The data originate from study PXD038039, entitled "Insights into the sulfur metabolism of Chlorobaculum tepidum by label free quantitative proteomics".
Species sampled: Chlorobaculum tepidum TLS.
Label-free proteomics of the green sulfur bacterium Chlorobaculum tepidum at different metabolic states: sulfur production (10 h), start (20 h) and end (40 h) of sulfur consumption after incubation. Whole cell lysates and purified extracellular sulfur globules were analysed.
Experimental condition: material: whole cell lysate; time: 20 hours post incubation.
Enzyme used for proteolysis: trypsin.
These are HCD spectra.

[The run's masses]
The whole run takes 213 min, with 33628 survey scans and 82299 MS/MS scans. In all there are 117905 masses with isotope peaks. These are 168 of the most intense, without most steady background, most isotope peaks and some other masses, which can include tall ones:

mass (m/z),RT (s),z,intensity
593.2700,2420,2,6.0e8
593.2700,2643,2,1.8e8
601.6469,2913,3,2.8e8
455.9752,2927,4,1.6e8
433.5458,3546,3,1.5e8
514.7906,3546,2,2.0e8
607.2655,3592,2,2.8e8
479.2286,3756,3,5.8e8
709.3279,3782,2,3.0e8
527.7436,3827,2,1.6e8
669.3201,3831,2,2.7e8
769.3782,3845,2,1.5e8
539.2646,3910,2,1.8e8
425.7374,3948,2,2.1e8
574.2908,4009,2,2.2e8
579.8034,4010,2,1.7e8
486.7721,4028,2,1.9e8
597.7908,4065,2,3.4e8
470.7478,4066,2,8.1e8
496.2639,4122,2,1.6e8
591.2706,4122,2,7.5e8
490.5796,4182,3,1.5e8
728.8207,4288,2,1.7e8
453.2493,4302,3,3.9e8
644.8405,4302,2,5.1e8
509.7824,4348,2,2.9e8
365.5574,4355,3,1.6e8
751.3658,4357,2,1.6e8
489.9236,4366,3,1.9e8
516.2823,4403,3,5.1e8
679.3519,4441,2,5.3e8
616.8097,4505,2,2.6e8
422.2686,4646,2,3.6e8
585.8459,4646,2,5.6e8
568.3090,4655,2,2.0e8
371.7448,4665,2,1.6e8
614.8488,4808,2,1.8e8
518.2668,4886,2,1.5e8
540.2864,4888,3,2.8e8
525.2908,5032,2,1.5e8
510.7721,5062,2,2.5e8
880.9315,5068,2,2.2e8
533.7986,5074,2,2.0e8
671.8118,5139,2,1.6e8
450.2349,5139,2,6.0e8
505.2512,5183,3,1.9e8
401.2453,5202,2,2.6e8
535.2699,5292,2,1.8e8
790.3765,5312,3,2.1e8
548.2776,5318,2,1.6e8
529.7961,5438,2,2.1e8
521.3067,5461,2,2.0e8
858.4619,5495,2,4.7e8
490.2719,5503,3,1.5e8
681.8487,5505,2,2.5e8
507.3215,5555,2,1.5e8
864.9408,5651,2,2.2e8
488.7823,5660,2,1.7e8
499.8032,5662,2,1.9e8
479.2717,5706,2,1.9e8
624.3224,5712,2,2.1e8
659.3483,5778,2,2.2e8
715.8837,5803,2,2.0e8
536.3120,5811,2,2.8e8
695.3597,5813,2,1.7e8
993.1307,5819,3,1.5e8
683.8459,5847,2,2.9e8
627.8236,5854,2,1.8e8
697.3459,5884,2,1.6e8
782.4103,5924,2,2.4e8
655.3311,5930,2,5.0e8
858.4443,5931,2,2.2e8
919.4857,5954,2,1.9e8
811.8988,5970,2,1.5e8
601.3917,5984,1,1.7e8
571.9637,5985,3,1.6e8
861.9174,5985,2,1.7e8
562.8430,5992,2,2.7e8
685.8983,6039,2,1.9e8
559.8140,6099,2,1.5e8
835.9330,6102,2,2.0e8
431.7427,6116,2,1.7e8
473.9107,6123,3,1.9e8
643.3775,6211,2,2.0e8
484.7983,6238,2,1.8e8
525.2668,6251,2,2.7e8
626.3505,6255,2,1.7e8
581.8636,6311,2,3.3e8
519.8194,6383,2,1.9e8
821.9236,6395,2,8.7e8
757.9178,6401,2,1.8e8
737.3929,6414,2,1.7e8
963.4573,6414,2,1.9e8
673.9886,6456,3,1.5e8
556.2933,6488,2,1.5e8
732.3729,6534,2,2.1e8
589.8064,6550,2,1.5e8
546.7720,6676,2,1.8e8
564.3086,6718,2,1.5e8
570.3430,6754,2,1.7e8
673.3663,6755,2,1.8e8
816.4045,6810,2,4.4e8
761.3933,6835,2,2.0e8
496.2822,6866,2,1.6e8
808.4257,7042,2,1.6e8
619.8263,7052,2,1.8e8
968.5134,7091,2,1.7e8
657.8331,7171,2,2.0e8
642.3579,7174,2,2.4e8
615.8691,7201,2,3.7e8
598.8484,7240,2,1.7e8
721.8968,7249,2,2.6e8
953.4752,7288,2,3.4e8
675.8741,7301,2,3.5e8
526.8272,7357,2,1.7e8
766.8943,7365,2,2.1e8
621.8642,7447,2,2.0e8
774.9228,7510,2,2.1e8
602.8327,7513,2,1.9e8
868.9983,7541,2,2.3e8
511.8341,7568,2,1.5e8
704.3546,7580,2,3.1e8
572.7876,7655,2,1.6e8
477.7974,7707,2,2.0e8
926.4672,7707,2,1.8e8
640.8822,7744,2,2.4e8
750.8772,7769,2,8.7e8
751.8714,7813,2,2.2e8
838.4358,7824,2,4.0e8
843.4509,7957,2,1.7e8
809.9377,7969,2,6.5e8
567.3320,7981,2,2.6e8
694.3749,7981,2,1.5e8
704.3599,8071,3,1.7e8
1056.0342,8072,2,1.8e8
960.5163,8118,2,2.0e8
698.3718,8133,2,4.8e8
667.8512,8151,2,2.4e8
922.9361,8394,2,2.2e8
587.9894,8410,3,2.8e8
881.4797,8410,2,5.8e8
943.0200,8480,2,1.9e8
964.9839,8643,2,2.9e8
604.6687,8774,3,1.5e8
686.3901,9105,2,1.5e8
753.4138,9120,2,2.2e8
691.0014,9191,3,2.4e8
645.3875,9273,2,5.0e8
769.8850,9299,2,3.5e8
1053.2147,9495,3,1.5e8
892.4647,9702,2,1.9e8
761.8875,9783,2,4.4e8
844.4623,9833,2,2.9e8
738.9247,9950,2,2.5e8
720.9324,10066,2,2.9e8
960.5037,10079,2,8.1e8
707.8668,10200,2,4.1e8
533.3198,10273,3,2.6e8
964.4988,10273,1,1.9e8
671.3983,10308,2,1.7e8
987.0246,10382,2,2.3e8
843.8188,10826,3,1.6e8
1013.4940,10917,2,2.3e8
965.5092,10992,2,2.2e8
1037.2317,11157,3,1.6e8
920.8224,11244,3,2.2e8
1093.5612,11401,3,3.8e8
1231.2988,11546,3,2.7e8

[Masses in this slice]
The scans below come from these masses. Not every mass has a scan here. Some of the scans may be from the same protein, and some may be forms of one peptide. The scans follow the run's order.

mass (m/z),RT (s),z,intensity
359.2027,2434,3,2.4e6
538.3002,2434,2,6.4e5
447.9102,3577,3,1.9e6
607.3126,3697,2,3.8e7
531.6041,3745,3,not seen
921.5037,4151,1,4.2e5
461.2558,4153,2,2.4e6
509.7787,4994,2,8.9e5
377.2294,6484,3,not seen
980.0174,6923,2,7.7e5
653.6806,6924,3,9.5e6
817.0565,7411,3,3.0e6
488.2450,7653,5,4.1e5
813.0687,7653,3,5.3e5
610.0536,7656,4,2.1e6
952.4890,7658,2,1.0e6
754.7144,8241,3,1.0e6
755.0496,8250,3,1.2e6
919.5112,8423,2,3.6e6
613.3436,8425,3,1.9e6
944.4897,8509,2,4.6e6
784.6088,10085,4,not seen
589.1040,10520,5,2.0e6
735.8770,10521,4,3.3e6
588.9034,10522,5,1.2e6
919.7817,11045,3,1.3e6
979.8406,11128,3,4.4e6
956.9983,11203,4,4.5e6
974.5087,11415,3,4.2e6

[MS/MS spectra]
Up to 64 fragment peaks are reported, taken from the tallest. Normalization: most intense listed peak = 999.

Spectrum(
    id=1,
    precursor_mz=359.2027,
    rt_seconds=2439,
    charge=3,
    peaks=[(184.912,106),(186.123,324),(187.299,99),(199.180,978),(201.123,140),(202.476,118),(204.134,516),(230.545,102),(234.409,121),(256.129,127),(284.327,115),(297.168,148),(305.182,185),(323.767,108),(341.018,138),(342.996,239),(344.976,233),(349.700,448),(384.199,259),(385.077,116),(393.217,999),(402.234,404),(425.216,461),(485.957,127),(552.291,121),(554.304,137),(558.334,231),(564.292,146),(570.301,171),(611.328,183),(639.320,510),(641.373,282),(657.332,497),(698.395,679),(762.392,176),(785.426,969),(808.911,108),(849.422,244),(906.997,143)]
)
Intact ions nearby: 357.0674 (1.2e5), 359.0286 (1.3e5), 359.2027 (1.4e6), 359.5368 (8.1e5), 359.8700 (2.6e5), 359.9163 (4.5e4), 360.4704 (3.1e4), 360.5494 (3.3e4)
Assigned peaks: 204.134 (y2); 305.182 (y3); 402.234 (y4); 558.334 (y5); 762.392 (y7); 849.422 (y8); 425.216 (y8^2); 186.123 (y2-H2O); 641.373 (y6-CH4SO); 698.395 (y7-CH4SO); 785.426 (y8-CH4SO); 393.217 (y8-CH4SO^2); 199.180 (a2); 256.129 (internal-PTG)
Interpretation: ILSGM[Oxidation]RPTGK 0.99

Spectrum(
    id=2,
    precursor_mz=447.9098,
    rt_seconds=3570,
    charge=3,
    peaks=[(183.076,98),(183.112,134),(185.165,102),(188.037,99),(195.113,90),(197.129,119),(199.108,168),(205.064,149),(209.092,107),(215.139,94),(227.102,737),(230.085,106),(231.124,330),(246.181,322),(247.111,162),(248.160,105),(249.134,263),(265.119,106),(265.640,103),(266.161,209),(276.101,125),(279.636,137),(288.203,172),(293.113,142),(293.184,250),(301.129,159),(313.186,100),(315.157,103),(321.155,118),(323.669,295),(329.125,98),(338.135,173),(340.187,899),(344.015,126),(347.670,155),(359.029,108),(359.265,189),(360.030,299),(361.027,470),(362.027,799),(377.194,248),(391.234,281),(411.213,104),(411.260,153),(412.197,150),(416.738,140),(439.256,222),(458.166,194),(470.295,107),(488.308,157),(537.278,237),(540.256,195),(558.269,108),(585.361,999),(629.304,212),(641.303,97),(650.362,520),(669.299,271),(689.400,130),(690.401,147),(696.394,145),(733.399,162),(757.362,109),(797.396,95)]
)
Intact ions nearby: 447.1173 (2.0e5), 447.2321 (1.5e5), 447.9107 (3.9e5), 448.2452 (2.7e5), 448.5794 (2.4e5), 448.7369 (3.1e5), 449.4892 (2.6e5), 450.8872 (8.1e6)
Assigned peaks: 246.181 (y2); 359.265 (y3); 488.308 (y4); 585.361 (y5); 293.184 (y5^2); 266.161 (b2); 558.269 (b4); 279.636 (b4^2); 629.304 (b5); 315.157 (b5^2); 757.362 (b6); 470.295 (y4-H2O); 696.394 (y6-NH3); 249.134 (b2-NH3); 411.213 (b3-H2O); 412.197 (b3-NH3); 540.256 (b4-H2O); 340.187 (internal-PEL); 439.256 (internal-PELV)
Interpretation: KHYEAQPELVK 0.99

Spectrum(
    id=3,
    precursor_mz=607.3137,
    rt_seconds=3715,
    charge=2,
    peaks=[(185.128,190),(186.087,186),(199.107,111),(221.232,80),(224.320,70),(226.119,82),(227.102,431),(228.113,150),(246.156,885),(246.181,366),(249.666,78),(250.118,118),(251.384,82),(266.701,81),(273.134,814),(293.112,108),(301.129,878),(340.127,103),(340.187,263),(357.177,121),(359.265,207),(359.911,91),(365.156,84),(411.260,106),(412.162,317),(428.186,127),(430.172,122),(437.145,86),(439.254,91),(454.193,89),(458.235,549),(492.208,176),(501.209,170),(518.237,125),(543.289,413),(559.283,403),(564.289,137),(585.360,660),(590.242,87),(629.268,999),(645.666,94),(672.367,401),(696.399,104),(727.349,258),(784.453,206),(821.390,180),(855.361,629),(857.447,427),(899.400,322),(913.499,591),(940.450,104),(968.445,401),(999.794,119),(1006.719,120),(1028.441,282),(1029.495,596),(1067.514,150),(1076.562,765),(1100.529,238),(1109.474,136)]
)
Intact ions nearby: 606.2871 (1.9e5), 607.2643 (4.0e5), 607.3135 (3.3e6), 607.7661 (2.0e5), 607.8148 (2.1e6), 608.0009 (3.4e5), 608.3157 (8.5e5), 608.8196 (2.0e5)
Against scan 2, the neutral mass is about 128.09 Da lighter. The peaks in common include scan 2's y2, y3 and y5. Shifted by that mass: that scan's b4 to 430.172 (b3 here), b5 to 501.209 (b4 here), b6 to 629.268 (b5 here).
Assigned peaks: 246.181 (y2); 359.265 (y3); 585.360 (y5); 784.453 (y7); 913.499 (y8); 1076.562 (y9); 301.129 (b2); 430.172 (b3); 501.209 (b4); 629.268 (b5); 855.361 (b7); 428.186 (b7^2); 968.445 (b8); 1067.514 (b9); 696.399 (y6-NH3); 412.162 (b3-H2O); 273.134 (a2); 940.450 (a8); 199.107 (internal-PE-CO); 226.119 (internal-QP); 227.102 (internal-PE); 293.112 (internal-YE); 340.187 (internal-PEL); 439.254 (internal-PELV); 492.208 (internal-YEAQ)
Interpretation: HYEAQPELVK 0.99
Probable second peptide in the scan: LAGDGQLTPDAR [z=2] - 185.128 (b2); 246.156 (y2); 357.177 (b4); 458.235 (y4); 559.283 (y5); 672.367 (y6); 857.447 (y8); 1029.495 (y10); 1100.529 (y11)

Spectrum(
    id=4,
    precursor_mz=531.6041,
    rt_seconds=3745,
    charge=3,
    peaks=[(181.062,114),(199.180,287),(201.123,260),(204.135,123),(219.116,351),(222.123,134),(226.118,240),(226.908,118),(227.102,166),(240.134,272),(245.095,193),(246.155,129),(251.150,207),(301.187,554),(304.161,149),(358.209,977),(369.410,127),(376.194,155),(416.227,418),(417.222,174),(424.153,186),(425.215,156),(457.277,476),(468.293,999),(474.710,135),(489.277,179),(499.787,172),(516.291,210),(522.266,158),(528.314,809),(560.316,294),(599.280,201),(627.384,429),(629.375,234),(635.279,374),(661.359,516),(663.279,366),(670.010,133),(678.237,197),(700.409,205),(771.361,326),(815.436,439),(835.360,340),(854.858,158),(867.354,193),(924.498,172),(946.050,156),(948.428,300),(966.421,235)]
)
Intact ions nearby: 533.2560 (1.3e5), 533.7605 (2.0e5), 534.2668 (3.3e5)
Assigned peaks: 204.135 (y2); 301.187 (y3); 358.209 (y4); 416.227 (b4); 522.266 (y10-H2O^2)
Interpretation: RGTTDERALM[Oxidation]SGPGK via the M+1 peak 0.40

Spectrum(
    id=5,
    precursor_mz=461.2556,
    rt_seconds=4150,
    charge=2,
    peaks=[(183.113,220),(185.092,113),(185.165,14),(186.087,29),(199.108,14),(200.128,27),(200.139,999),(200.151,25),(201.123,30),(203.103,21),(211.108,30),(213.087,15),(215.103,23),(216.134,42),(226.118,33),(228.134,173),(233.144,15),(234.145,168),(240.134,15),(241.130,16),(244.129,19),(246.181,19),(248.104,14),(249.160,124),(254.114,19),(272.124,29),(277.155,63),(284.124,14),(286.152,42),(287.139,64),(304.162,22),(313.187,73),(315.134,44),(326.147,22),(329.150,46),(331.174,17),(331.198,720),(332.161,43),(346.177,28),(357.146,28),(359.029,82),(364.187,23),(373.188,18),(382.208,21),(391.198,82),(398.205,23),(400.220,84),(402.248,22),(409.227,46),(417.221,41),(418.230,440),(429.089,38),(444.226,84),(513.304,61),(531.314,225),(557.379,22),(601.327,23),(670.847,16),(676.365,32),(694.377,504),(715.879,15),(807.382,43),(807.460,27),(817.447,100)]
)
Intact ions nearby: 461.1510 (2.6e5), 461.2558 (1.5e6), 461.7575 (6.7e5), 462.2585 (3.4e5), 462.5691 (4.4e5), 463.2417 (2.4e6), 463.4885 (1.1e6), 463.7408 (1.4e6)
Assigned peaks: 234.145 (y2); 331.198 (y3); 418.230 (y4); 531.314 (y5); 694.377 (y6); 807.460 (y7); 228.134 (b2); 391.198 (b3); 216.134 (y2-H2O); 313.187 (y3-H2O); 400.220 (y4-H2O); 513.304 (y5-H2O); 676.365 (y6-H2O); 211.108 (b2-NH3); 373.188 (b3-H2O); 200.139 (a2); 183.113 (internal-LS-H2O); 185.092 (internal-SP); 201.123 (internal-LS); 249.160 (internal-LY-CO); 254.114 (internal-SPS-H2O); 272.124 (internal-SPS); 277.155 (internal-LY); 346.177 (internal-YLS-H2O); 364.187 (internal-YLS)
Interpretation: NLYLSPSK 0.99

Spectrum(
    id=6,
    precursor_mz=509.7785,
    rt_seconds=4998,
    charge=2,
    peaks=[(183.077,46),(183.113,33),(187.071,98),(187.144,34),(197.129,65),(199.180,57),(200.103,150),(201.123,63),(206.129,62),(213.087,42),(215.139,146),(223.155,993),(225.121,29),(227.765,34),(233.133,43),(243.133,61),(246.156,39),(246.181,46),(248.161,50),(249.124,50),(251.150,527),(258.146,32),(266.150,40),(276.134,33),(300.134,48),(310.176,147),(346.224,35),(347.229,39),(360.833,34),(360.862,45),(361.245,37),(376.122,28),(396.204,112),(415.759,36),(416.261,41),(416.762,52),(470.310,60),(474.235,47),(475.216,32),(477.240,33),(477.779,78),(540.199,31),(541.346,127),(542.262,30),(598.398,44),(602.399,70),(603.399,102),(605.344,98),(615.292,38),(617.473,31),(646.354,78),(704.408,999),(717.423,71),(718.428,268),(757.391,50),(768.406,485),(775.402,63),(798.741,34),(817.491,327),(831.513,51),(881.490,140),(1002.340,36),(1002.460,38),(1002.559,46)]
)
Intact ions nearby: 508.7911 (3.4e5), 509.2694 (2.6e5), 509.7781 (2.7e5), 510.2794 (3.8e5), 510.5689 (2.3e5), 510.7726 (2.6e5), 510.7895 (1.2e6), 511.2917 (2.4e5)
Assigned peaks: 605.344 (y5); 768.406 (y6); 881.490 (y7); 251.150 (b2); 470.310 (y4-CH4SO); 541.346 (y5-CH4SO); 704.408 (y6-CH4SO); 817.491 (y7-CH4SO); 396.204 (b3-H2O); 223.155 (a2); 477.779 (precursor-CH4SO^2)
Interpretation: HIYAIM[Oxidation]VR 0.99

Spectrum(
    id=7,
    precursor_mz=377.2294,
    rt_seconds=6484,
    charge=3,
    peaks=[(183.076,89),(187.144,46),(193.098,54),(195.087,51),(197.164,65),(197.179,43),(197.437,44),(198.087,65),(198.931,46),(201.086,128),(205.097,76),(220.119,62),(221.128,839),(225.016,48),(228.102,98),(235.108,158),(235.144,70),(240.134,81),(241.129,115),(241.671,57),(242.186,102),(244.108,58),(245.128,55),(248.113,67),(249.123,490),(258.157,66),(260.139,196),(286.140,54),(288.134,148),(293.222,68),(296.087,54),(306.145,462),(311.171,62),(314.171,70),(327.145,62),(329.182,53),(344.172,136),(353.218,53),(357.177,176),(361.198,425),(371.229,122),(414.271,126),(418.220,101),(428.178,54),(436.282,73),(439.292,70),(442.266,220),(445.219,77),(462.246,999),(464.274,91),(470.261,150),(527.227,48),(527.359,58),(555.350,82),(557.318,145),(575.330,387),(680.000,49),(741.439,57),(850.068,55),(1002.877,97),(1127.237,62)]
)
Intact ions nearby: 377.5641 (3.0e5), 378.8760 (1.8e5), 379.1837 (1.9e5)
Assigned peaks: 361.198 (y2); 462.246 (y3); 575.330 (y4); 242.186 (b2); 371.229 (b3); 442.266 (b4); 555.350 (b5); 344.172 (y2-NH3); 445.219 (y3-NH3); 557.318 (y4-H2O); 741.439 (y6-H2O); 353.218 (b3-H2O); 414.271 (a4); 527.359 (a5); 311.171 (internal-KEA-H2O); 314.171 (internal-EAI); 329.182 (internal-KEA)
Interpretation: IKEAILTWR 0.99

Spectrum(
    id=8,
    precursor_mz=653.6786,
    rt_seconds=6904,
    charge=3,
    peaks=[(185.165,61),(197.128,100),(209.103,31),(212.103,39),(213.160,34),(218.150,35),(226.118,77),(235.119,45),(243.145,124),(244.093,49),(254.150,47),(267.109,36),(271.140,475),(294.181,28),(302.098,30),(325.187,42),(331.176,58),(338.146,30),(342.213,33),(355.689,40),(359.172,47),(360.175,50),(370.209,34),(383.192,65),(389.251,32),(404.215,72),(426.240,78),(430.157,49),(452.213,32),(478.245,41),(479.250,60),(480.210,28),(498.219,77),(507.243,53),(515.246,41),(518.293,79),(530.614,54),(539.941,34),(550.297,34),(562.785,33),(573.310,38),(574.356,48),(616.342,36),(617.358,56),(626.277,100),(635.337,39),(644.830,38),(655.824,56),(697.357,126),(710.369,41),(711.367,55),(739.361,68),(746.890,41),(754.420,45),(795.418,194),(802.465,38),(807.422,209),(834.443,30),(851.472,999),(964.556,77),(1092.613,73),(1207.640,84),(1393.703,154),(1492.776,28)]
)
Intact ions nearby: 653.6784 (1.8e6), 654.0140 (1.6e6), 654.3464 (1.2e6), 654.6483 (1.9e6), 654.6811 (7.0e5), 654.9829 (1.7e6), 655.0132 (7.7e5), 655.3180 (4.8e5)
Assigned peaks: 389.251 (y3); 518.293 (y4); 617.358 (y5); 754.420 (y6); 851.472 (y7); 426.240 (y7^2); 964.556 (y8); 1092.613 (y9); 1207.640 (y10); 1393.703 (y12); 697.357 (y12^2); 1492.776 (y13); 746.890 (y13^2); 795.418 (y14^2); 271.140 (b3); 370.209 (b4); 834.443 (y7-NH3); 243.145 (a3); 342.213 (a4); 197.128 (internal-VP); 235.119 (internal-PH); 244.093 (internal-DQ); 254.150 (internal-PVG); 302.098 (internal-GED); 383.192 (internal-PVGE); 430.157 (internal-GEDQ); 498.219 (internal-PVGED); 626.277 (internal-PVGEDQ)
Interpretation: GNVVPVGEDQIPHVEITR 0.99

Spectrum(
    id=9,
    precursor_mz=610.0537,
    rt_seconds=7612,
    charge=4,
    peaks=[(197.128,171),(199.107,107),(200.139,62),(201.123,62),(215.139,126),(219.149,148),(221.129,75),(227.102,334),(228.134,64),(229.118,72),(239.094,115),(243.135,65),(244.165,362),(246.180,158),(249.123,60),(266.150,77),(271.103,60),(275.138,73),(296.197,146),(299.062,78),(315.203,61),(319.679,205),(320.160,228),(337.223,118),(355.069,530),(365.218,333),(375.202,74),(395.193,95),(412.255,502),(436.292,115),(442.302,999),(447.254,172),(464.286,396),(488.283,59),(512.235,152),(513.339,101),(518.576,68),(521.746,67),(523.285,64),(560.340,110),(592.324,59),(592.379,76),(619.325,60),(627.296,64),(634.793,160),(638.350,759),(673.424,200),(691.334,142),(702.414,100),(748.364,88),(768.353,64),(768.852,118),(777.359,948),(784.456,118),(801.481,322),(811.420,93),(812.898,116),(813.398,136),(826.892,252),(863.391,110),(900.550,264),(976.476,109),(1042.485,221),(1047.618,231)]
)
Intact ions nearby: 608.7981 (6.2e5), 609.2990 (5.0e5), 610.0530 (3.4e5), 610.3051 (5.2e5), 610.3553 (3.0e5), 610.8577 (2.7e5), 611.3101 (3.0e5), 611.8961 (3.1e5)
Assigned peaks: 244.165 (y2); 315.203 (y3); 412.255 (y4); 638.350 (y6); 319.679 (y6^2); 1042.485 (b8); 521.746 (b8^2); 634.793 (b10^2); 691.334 (b11^2); 518.576 (b13^3); 826.892 (b14^2); 523.285 (y5-H2O); 768.353 (b13-H2O^2); 768.852 (b13-NH3^2); 266.150 (internal-PAP); 395.193 (internal-PEPA); 512.235 (internal-PELGD)
Interpretation: KFNSHYQHPELGDVFPEPAPK 0.98
Probable second peptide in the scan: TAFVQLLTAQK [z=2] - 320.160 (b3); 447.254 (y4); 560.340 (y5); 673.424 (y6); 801.481 (y7); 900.550 (y8); 1047.618 (y9)

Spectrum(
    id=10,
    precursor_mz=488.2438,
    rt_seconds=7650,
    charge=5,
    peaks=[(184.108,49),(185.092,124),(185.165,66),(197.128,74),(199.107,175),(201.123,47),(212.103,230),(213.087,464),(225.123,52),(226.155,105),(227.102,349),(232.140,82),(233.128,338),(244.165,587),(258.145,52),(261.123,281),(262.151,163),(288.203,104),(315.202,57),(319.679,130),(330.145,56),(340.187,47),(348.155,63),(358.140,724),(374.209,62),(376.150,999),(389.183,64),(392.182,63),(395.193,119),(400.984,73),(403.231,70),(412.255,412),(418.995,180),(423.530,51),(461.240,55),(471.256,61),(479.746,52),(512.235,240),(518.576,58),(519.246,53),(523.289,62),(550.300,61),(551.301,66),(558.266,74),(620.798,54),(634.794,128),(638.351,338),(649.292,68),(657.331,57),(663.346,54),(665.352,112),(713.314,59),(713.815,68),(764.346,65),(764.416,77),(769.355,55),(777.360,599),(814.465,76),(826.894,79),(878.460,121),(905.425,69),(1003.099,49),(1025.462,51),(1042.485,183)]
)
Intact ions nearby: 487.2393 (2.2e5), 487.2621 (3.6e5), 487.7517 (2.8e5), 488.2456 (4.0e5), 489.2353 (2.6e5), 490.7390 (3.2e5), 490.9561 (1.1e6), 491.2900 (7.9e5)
Same neutral mass as scan 9, in a different charge state. Shared peaks include that scan's b10^2, b13^3, b14^2, y2, y3, y4, y6 and y6^2.
Assigned peaks: 244.165 (y2); 315.202 (y3); 412.255 (y4); 638.351 (y6); 319.679 (y6^2); 777.360 (b6); 389.183 (b6^2); 905.425 (b7); 1042.485 (b8); 634.794 (b10^2); 423.530 (b10^3); 518.576 (b13^3); 826.894 (b14^2); 226.155 (y2-H2O); 523.289 (y5-H2O); 1025.462 (b8-NH3); 340.187 (internal-PEL); 395.193 (internal-PEPA); 512.235 (internal-PELGD)
Interpretation: KFNSHYQHPELGDVFPEPAPK 0.99

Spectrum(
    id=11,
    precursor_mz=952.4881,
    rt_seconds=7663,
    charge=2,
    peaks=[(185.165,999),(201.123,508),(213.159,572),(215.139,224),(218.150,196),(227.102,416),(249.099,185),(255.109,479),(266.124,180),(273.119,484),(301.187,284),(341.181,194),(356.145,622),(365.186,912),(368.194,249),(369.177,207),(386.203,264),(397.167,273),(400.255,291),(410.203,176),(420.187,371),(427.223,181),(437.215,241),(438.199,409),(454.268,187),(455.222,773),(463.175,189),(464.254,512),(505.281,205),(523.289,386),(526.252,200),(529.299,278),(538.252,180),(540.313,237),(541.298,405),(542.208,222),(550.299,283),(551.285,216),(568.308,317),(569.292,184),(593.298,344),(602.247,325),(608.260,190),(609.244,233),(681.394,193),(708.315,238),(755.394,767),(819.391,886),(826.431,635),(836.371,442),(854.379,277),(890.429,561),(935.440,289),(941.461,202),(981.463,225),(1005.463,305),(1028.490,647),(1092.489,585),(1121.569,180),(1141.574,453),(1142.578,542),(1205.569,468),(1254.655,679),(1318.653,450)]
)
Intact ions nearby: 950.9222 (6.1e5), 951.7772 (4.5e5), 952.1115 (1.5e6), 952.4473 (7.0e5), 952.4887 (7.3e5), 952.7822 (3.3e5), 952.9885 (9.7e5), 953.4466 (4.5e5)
Assigned peaks: 218.150 (y2); 365.186 (y3); 464.254 (y4); 593.298 (y5); 819.391 (y7); 890.429 (y8); 1005.463 (y9); 1092.489 (y10); 1205.569 (y11); 1318.653 (y12); 201.123 (b2); 301.187 (y3-CH4SO); 400.255 (y4-CH4SO); 529.299 (y5-CH4SO); 755.394 (y7-CH4SO); 826.431 (y8-CH4SO); 941.461 (y9-CH4SO); 1028.490 (y10-CH4SO); 1141.574 (y11-CH4SO); 1254.655 (y12-CH4SO); 455.222 (b5-H2O); 568.308 (b6-H2O); 569.292 (b6-NH3); 681.394 (b7-H2O); 255.109 (internal-GNT-H2O); 273.119 (internal-GNT); 356.145 (internal-PEE); 386.203 (internal-LGNT); 602.247 (internal-PEEVM[Oxidation]); 1142.578 (y11-CH4SO M+1)
Interpretation: SLGNTILLSDAPEEVM[Oxidation]AK 0.98

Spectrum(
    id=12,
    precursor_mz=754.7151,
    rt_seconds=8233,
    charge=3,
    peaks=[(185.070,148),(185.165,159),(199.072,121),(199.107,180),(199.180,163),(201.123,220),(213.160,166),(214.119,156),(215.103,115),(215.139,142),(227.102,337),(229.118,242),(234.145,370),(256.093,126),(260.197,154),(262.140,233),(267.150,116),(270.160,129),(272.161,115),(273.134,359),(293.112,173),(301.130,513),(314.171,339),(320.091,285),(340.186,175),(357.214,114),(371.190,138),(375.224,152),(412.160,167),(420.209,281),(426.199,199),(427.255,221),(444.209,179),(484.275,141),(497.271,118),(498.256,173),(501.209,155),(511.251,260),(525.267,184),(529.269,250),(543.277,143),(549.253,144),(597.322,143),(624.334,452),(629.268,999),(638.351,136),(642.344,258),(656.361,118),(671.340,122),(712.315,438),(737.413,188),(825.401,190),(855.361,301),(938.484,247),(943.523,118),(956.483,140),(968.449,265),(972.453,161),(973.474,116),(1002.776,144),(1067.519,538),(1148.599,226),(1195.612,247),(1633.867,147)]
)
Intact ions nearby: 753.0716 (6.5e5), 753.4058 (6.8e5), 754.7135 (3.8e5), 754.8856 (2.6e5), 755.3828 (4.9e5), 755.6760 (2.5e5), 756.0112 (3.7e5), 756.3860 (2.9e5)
Compared with scan 3, the neutral mass is about 1048.51 Da heavier. Recurring here: scan 3's b2, b4, b5, b7, b8 and b9. Moved by the same mass: scan 3's y5 to 1633.867 (y14 here).
Assigned peaks: 234.145 (y2); 420.209 (y4); 549.253 (y5); 712.315 (y6); 825.401 (y7); 938.484 (y8); 1633.867 (y14); 301.130 (b2); 501.209 (b4); 629.268 (b5); 855.361 (b7); 968.449 (b8); 1067.519 (b9); 1195.612 (b10); 412.160 (b3-H2O); 273.134 (a2); 340.186 (internal-PEL); 357.214 (internal-VKE); 426.199 (internal-EAQP)
Interpretation: HYEAQPELVKEILYEGESK 0.99

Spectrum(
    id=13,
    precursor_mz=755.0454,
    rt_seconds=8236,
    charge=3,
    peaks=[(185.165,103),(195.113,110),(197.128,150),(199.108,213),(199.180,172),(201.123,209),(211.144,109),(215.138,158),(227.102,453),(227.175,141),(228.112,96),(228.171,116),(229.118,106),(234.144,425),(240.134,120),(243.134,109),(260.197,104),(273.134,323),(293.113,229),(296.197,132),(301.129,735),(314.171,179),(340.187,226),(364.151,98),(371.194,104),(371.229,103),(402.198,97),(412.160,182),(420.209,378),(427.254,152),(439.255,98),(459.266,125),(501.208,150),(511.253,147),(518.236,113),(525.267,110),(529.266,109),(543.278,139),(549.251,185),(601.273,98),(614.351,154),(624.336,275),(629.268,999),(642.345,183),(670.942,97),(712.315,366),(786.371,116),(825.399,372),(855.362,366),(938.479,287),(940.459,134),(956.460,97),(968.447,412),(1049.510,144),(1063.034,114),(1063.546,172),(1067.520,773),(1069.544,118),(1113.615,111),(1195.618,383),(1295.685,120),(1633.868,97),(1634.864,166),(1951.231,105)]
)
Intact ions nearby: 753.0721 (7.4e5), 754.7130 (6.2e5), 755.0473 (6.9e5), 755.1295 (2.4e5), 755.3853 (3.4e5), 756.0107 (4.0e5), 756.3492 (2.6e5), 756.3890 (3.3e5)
Assigned peaks: 234.144 (y2); 420.209 (y4); 549.251 (y5); 712.315 (y6); 825.399 (y7); 938.479 (y8); 1633.868 (y14); 1063.034 (y18^2); 301.129 (b2); 501.208 (b4); 629.268 (b5); 855.362 (b7); 968.447 (b8); 1067.520 (b9); 1195.618 (b10); 402.198 (y4-H2O); 412.160 (b3-H2O); 1049.510 (b9-H2O); 273.134 (a2); 601.273 (a5); 940.459 (a8); 199.108 (internal-PE-CO); 199.180 (internal-IL-CO); 215.138 (internal-EL-CO); 227.102 (internal-PE); 227.175 (internal-IL); 228.171 (internal-VK); 243.134 (internal-EL); 293.113 (internal-YE); 340.187 (internal-PEL); 364.151 (internal-YEA); 371.229 (internal-KEI); 439.255 (internal-PELV); 1634.864 (y14 M+1)
Interpretation: HYEAQPELVKEILYEGESK via the M+1 peak 0.99

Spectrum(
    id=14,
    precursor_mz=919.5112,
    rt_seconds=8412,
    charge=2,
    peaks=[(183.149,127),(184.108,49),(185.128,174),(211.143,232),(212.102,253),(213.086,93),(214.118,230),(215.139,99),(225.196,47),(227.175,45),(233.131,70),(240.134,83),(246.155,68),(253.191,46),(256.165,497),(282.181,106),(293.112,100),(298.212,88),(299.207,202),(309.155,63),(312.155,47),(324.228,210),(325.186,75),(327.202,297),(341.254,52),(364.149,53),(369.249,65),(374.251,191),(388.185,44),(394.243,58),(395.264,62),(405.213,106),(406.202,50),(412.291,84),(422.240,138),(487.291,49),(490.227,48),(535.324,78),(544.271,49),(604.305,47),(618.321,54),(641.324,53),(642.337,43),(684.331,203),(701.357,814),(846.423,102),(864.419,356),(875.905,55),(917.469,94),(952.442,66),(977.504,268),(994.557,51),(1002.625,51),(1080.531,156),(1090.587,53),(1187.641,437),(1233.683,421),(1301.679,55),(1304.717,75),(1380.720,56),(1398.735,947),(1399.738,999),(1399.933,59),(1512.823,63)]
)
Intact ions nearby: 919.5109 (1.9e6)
Assigned peaks: 406.202 (y4); 604.305 (y6); 701.357 (y7); 864.419 (y8); 977.504 (y9); 1090.587 (y10); 1187.641 (y11); 1301.679 (y12); 1398.735 (y13); 185.128 (b2); 256.165 (b3); 327.202 (b4); 490.227 (y5-NH3); 684.331 (y7-NH3); 642.337 (y12-H2O^2); 1380.720 (y13-H2O); 299.207 (a4); 183.149 (internal-LP-CO); 184.108 (internal-PN-CO); 211.143 (internal-LP); 212.102 (internal-PN); 214.118 (internal-AAA); 227.175 (internal-IL); 282.181 (internal-ALP); 309.155 (internal-PNP); 324.228 (internal-PIL); 325.186 (internal-LPN); 422.240 (internal-LPNP); 487.291 (internal-PILY); 535.324 (internal-PNPIL); 1399.738 (y13 M+1)
Interpretation: LAAALPNPILYPPTGSSR 0.99

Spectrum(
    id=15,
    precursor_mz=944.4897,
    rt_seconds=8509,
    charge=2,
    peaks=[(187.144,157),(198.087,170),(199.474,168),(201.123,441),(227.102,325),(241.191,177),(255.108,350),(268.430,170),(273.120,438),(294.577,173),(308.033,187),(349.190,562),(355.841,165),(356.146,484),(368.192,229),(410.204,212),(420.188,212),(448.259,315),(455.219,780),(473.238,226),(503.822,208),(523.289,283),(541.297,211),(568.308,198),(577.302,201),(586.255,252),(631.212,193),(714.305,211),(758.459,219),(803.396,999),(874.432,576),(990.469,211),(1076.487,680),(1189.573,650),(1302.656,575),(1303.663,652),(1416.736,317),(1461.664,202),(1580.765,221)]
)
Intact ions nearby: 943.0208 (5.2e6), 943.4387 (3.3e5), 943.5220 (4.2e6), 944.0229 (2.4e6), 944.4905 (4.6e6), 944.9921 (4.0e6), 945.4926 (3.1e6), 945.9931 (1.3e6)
Compared with scan 11, this peptide measures about 16.00 Da lighter. Recurring here: scan 11's b2. Shifted by that mass: scan 11's y3 to 349.190, y4 to 448.259, y5 to 577.302, y7 to 803.396, y8 to 874.432.
Assigned peaks: 349.190 (y3); 448.259 (y4); 577.302 (y5); 803.396 (y7); 874.432 (y8); 1076.487 (y10); 1189.573 (y11); 1302.656 (y12); 201.123 (b2); 473.238 (b5); 455.219 (b5-H2O); 568.308 (b6-H2O); 227.102 (internal-PE); 255.108 (internal-GNT-H2O); 273.120 (internal-GNT); 356.146 (internal-PEE); 586.255 (internal-PEEVM); 1303.663 (y12 M+1)
Interpretation: SLGNTILLSDAPEEVMAK 0.99

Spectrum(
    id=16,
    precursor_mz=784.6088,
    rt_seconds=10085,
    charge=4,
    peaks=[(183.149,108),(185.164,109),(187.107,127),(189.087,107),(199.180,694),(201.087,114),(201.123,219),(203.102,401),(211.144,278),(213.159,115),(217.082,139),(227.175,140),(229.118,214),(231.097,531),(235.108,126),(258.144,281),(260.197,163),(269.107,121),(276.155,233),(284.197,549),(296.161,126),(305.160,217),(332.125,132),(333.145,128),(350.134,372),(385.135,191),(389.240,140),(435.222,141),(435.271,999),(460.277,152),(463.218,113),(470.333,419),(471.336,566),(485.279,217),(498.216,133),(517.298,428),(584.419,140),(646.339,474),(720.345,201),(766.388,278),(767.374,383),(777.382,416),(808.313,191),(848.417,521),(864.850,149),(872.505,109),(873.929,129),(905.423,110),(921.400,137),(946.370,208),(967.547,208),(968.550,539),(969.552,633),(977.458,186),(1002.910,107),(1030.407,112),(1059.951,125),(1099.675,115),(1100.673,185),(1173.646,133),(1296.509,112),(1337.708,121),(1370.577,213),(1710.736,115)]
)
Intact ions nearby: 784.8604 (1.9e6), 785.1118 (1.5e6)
Assigned peaks: 276.155 (y2); 389.240 (y3); 460.277 (y4); 517.298 (y5); 646.339 (y6); 777.382 (y7); 848.417 (y8); 977.458 (y9); 284.197 (b3); 258.144 (y2-H2O); 332.125 (internal-EAM)
Interpretation: AVLISEDNNFWHHEGFDFEAMEGAIEK 0.90

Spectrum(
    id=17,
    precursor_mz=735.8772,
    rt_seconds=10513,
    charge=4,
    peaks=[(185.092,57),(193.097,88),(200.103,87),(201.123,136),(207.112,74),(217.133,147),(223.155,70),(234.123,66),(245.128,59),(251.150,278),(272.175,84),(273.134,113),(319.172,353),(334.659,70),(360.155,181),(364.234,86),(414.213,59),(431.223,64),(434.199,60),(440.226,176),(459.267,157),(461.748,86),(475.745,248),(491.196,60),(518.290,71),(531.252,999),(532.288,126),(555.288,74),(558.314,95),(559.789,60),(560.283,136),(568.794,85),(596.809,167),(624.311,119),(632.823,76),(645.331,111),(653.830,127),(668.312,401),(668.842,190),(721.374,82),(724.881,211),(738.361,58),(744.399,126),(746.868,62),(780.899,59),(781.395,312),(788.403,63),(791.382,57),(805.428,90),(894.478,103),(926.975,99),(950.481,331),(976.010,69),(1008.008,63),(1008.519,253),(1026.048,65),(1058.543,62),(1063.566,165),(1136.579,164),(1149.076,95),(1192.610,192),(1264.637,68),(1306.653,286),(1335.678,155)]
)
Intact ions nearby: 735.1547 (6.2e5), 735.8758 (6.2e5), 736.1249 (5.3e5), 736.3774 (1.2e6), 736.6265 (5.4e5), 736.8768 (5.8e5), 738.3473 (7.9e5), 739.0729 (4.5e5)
Assigned peaks: 319.172 (y3); 434.199 (y4); 531.252 (y5); 668.312 (y6); 334.659 (y6^2); 781.395 (y7); 894.478 (y8); 1008.519 (y9); 1136.579 (y10); 568.794 (y10^2); 1264.637 (y11); 632.823 (y11^2); 1335.678 (y12); 724.881 (y13^2); 251.150 (b2); 364.234 (b3); 558.314 (b5); 721.374 (b6); 440.226 (b8^2); 950.481 (b9); 475.745 (b9^2); 1063.566 (b10); 532.288 (b10^2); 1192.610 (b11); 596.809 (b11^2); 1306.653 (b12); 653.830 (b12^2); 746.868 (b13^2); 559.789 (y10-H2O^2); 560.283 (y10-NH3^2); 624.311 (y11-NH3^2); 431.223 (b8-H2O^2); 738.361 (b13-NH3^2); 223.155 (a2); 200.103 (internal-AQ); 414.213 (internal-NWI)
Interpretation: LHLGHYTGALENWIAQQNLLHPDGSR 0.99

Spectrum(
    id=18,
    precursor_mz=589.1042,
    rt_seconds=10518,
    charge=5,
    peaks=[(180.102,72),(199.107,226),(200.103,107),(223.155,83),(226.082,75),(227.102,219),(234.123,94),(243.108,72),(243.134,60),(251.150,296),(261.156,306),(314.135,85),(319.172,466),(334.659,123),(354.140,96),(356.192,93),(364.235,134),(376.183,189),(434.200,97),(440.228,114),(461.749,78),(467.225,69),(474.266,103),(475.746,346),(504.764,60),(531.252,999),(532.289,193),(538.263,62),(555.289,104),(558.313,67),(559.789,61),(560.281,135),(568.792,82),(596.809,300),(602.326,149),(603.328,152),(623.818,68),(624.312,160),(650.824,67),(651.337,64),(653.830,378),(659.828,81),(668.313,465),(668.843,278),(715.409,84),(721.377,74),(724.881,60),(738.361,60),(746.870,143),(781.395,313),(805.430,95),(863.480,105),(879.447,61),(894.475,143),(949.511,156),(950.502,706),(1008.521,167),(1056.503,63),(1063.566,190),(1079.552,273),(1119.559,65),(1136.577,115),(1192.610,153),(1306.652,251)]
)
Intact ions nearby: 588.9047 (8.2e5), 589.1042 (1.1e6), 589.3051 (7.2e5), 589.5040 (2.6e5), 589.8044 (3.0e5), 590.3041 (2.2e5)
Assigned peaks: 319.172 (y3); 434.200 (y4); 531.252 (y5); 668.313 (y6); 334.659 (y6^2); 781.395 (y7); 894.475 (y8); 1008.521 (y9); 504.764 (y9^2); 1136.577 (y10); 568.792 (y10^2); 724.881 (y13^2); 251.150 (b2); 364.235 (b3); 558.313 (b5); 721.377 (b6); 879.447 (b8); 440.228 (b8^2); 475.746 (b9^2); 1063.566 (b10); 532.289 (b10^2); 1192.610 (b11); 596.809 (b11^2); 1306.652 (b12); 653.830 (b12^2); 746.870 (b13^2); 1119.559 (y10-NH3); 559.789 (y10-H2O^2); 560.281 (y10-NH3^2); 623.818 (y11-H2O^2); 624.312 (y11-NH3^2); 659.828 (y12-NH3^2); 738.361 (b13-NH3^2); 223.155 (a2); 200.103 (internal-AQ); 243.108 (internal-QN); 243.134 (internal-LE); 356.192 (internal-QNL)
Interpretation: LHLGHYTGALENWIAQQNLLHPDGSR via the M+1 peak 0.99

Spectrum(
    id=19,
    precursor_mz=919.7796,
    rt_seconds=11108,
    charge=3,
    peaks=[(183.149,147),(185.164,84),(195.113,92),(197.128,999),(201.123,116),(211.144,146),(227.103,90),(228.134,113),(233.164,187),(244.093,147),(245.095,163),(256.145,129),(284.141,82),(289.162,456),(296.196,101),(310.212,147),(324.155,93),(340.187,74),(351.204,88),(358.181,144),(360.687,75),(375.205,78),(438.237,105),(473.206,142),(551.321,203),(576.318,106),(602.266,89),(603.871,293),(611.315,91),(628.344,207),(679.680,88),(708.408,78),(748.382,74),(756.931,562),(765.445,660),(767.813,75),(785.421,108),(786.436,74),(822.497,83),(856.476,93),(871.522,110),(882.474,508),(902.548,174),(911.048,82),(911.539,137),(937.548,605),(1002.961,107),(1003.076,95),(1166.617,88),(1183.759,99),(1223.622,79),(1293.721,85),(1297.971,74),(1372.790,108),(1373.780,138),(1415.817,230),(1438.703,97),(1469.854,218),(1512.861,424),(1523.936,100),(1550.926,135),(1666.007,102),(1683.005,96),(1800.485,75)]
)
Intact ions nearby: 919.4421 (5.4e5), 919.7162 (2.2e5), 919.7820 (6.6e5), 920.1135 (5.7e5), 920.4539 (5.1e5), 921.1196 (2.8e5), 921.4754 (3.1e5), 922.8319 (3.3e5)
Assigned peaks: -
Interpretation: no confident match
Several fragments fit a peptide of similar m/z: FLNETPM[Oxidation]LDQLESGPWPSFISGFK [z=3] - 351.204 (y3); 375.205 (b3); 438.237 (y4); 551.321 (y5); 785.421 (y7); 882.474 (y8); 1438.703 (y13)

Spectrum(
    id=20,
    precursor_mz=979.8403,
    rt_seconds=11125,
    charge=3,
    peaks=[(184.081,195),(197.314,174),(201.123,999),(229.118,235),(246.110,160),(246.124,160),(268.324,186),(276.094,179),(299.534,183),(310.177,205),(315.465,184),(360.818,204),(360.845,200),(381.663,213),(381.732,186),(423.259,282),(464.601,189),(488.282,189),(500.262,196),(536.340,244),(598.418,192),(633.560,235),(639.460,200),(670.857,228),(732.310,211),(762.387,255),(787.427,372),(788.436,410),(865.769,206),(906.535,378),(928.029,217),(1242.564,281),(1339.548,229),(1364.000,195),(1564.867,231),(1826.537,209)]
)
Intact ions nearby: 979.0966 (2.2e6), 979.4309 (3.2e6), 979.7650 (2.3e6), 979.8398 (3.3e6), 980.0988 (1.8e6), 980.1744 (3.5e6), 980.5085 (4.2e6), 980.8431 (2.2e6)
Assigned peaks: 310.177 (y2); 423.259 (y3); 536.340 (y4); 906.535 (y8); 229.118 (b2); 201.123 (a2)
Interpretation: DLNM[Oxidation]DSLVYGHLGYPVLQAADILLYK 0.60

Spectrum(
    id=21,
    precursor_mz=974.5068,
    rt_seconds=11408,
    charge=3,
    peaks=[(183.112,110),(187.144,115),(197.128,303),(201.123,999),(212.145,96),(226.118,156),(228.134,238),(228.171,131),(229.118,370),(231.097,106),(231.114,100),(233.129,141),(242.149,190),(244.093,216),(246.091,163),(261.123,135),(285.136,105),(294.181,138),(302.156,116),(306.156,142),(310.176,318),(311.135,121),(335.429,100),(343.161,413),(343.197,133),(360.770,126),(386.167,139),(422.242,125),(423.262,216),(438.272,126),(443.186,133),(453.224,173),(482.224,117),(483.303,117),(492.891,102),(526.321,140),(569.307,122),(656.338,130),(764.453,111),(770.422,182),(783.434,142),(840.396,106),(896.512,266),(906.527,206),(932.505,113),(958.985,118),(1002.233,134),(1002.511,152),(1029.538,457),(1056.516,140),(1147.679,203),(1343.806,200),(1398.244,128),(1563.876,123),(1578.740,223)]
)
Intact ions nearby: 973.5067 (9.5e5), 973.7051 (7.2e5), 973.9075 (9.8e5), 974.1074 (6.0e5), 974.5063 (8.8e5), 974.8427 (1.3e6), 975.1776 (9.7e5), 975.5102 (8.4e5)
Assigned peaks: 310.176 (y2); 423.262 (y3); 764.453 (y6); 906.527 (y8); 1147.679 (y10); 1343.806 (y12); 1563.876 (y14); 229.118 (b2); 343.161 (b3); 1578.740 (b14); 201.123 (a2); 386.167 (internal-QAAD); 438.272 (internal-PVLQ)
Interpretation: DLNMDSLVYGHLGYPVLQAADILLYK 0.90

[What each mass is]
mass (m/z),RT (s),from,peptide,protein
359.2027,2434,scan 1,ILSGM[Oxidation]RPTGK,trpS
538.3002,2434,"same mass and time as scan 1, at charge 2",ILSGM[Oxidation]RPTGK,trpS
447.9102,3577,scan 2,KHYEAQPELVK,trpS
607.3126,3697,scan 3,HYEAQPELVK,trpS
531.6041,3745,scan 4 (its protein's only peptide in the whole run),RGTTDERALM[Oxidation]SGPGK via the M+1 peak (only a guess),"CT1853, if the peptide is right (rests on one peptide)"
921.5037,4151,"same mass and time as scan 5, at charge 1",NLYLSPSK,mtgA
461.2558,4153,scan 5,NLYLSPSK,mtgA
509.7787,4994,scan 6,HIYAIM[Oxidation]VR,mtgA
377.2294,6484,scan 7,IKEAILTWR,mtgA
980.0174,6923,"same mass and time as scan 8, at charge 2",GNVVPVGEDQIPHVEITR,trpS
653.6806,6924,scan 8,GNVVPVGEDQIPHVEITR,trpS
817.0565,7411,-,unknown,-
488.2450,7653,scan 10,KFNSHYQHPELGDVFPEPAPK,trpS
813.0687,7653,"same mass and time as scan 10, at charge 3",KFNSHYQHPELGDVFPEPAPK,trpS
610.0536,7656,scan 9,KFNSHYQHPELGDVFPEPAPK,trpS
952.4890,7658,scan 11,SLGNTILLSDAPEEVM[Oxidation]AK,trpS
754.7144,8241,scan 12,HYEAQPELVKEILYEGESK,trpS
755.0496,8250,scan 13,HYEAQPELVKEILYEGESK via the M+1 peak,trpS
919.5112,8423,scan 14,LAAALPNPILYPPTGSSR,mtgA
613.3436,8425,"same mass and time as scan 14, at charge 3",LAAALPNPILYPPTGSSR,mtgA
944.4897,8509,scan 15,SLGNTILLSDAPEEVMAK,trpS
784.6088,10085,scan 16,AVLISEDNNFWHHEGFDFEAMEGAIEK,mtgA
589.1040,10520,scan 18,LHLGHYTGALENWIAQQNLLHPDGSR via the M+1 peak,trpS
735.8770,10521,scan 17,LHLGHYTGALENWIAQQNLLHPDGSR,trpS
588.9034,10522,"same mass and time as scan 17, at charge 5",LHLGHYTGALENWIAQQNLLHPDGSR,trpS
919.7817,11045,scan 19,unknown,-
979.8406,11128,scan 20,DLNM[Oxidation]DSLVYGHLGYPVLQAADILLYK (uncertain),"trpS, if the peptide is right"
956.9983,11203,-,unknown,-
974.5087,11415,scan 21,DLNMDSLVYGHLGYPVLQAADILLYK,trpS

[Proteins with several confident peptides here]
- Scans 1, 2, 3, 8, 9, 10, 11, 12, 13, 15, 17, 18 and 21: 9 peptides of Tryptophan--tRNA ligase (trpS, Q8KGF5). These scans cover residues 6-41, 124-167, 172-192, 211-228 and 302-321 of its 344 residues. Scan 20 may belong here too.
- Scans 5, 6, 7, 14 and 16: 5 peptides of Biosynthetic peptidoglycan transglycosylase (mtgA, Q8KAX6). These scans cover residues 75-101, 122-129, 135-143, 193-210 and 218-225 of its 290 residues.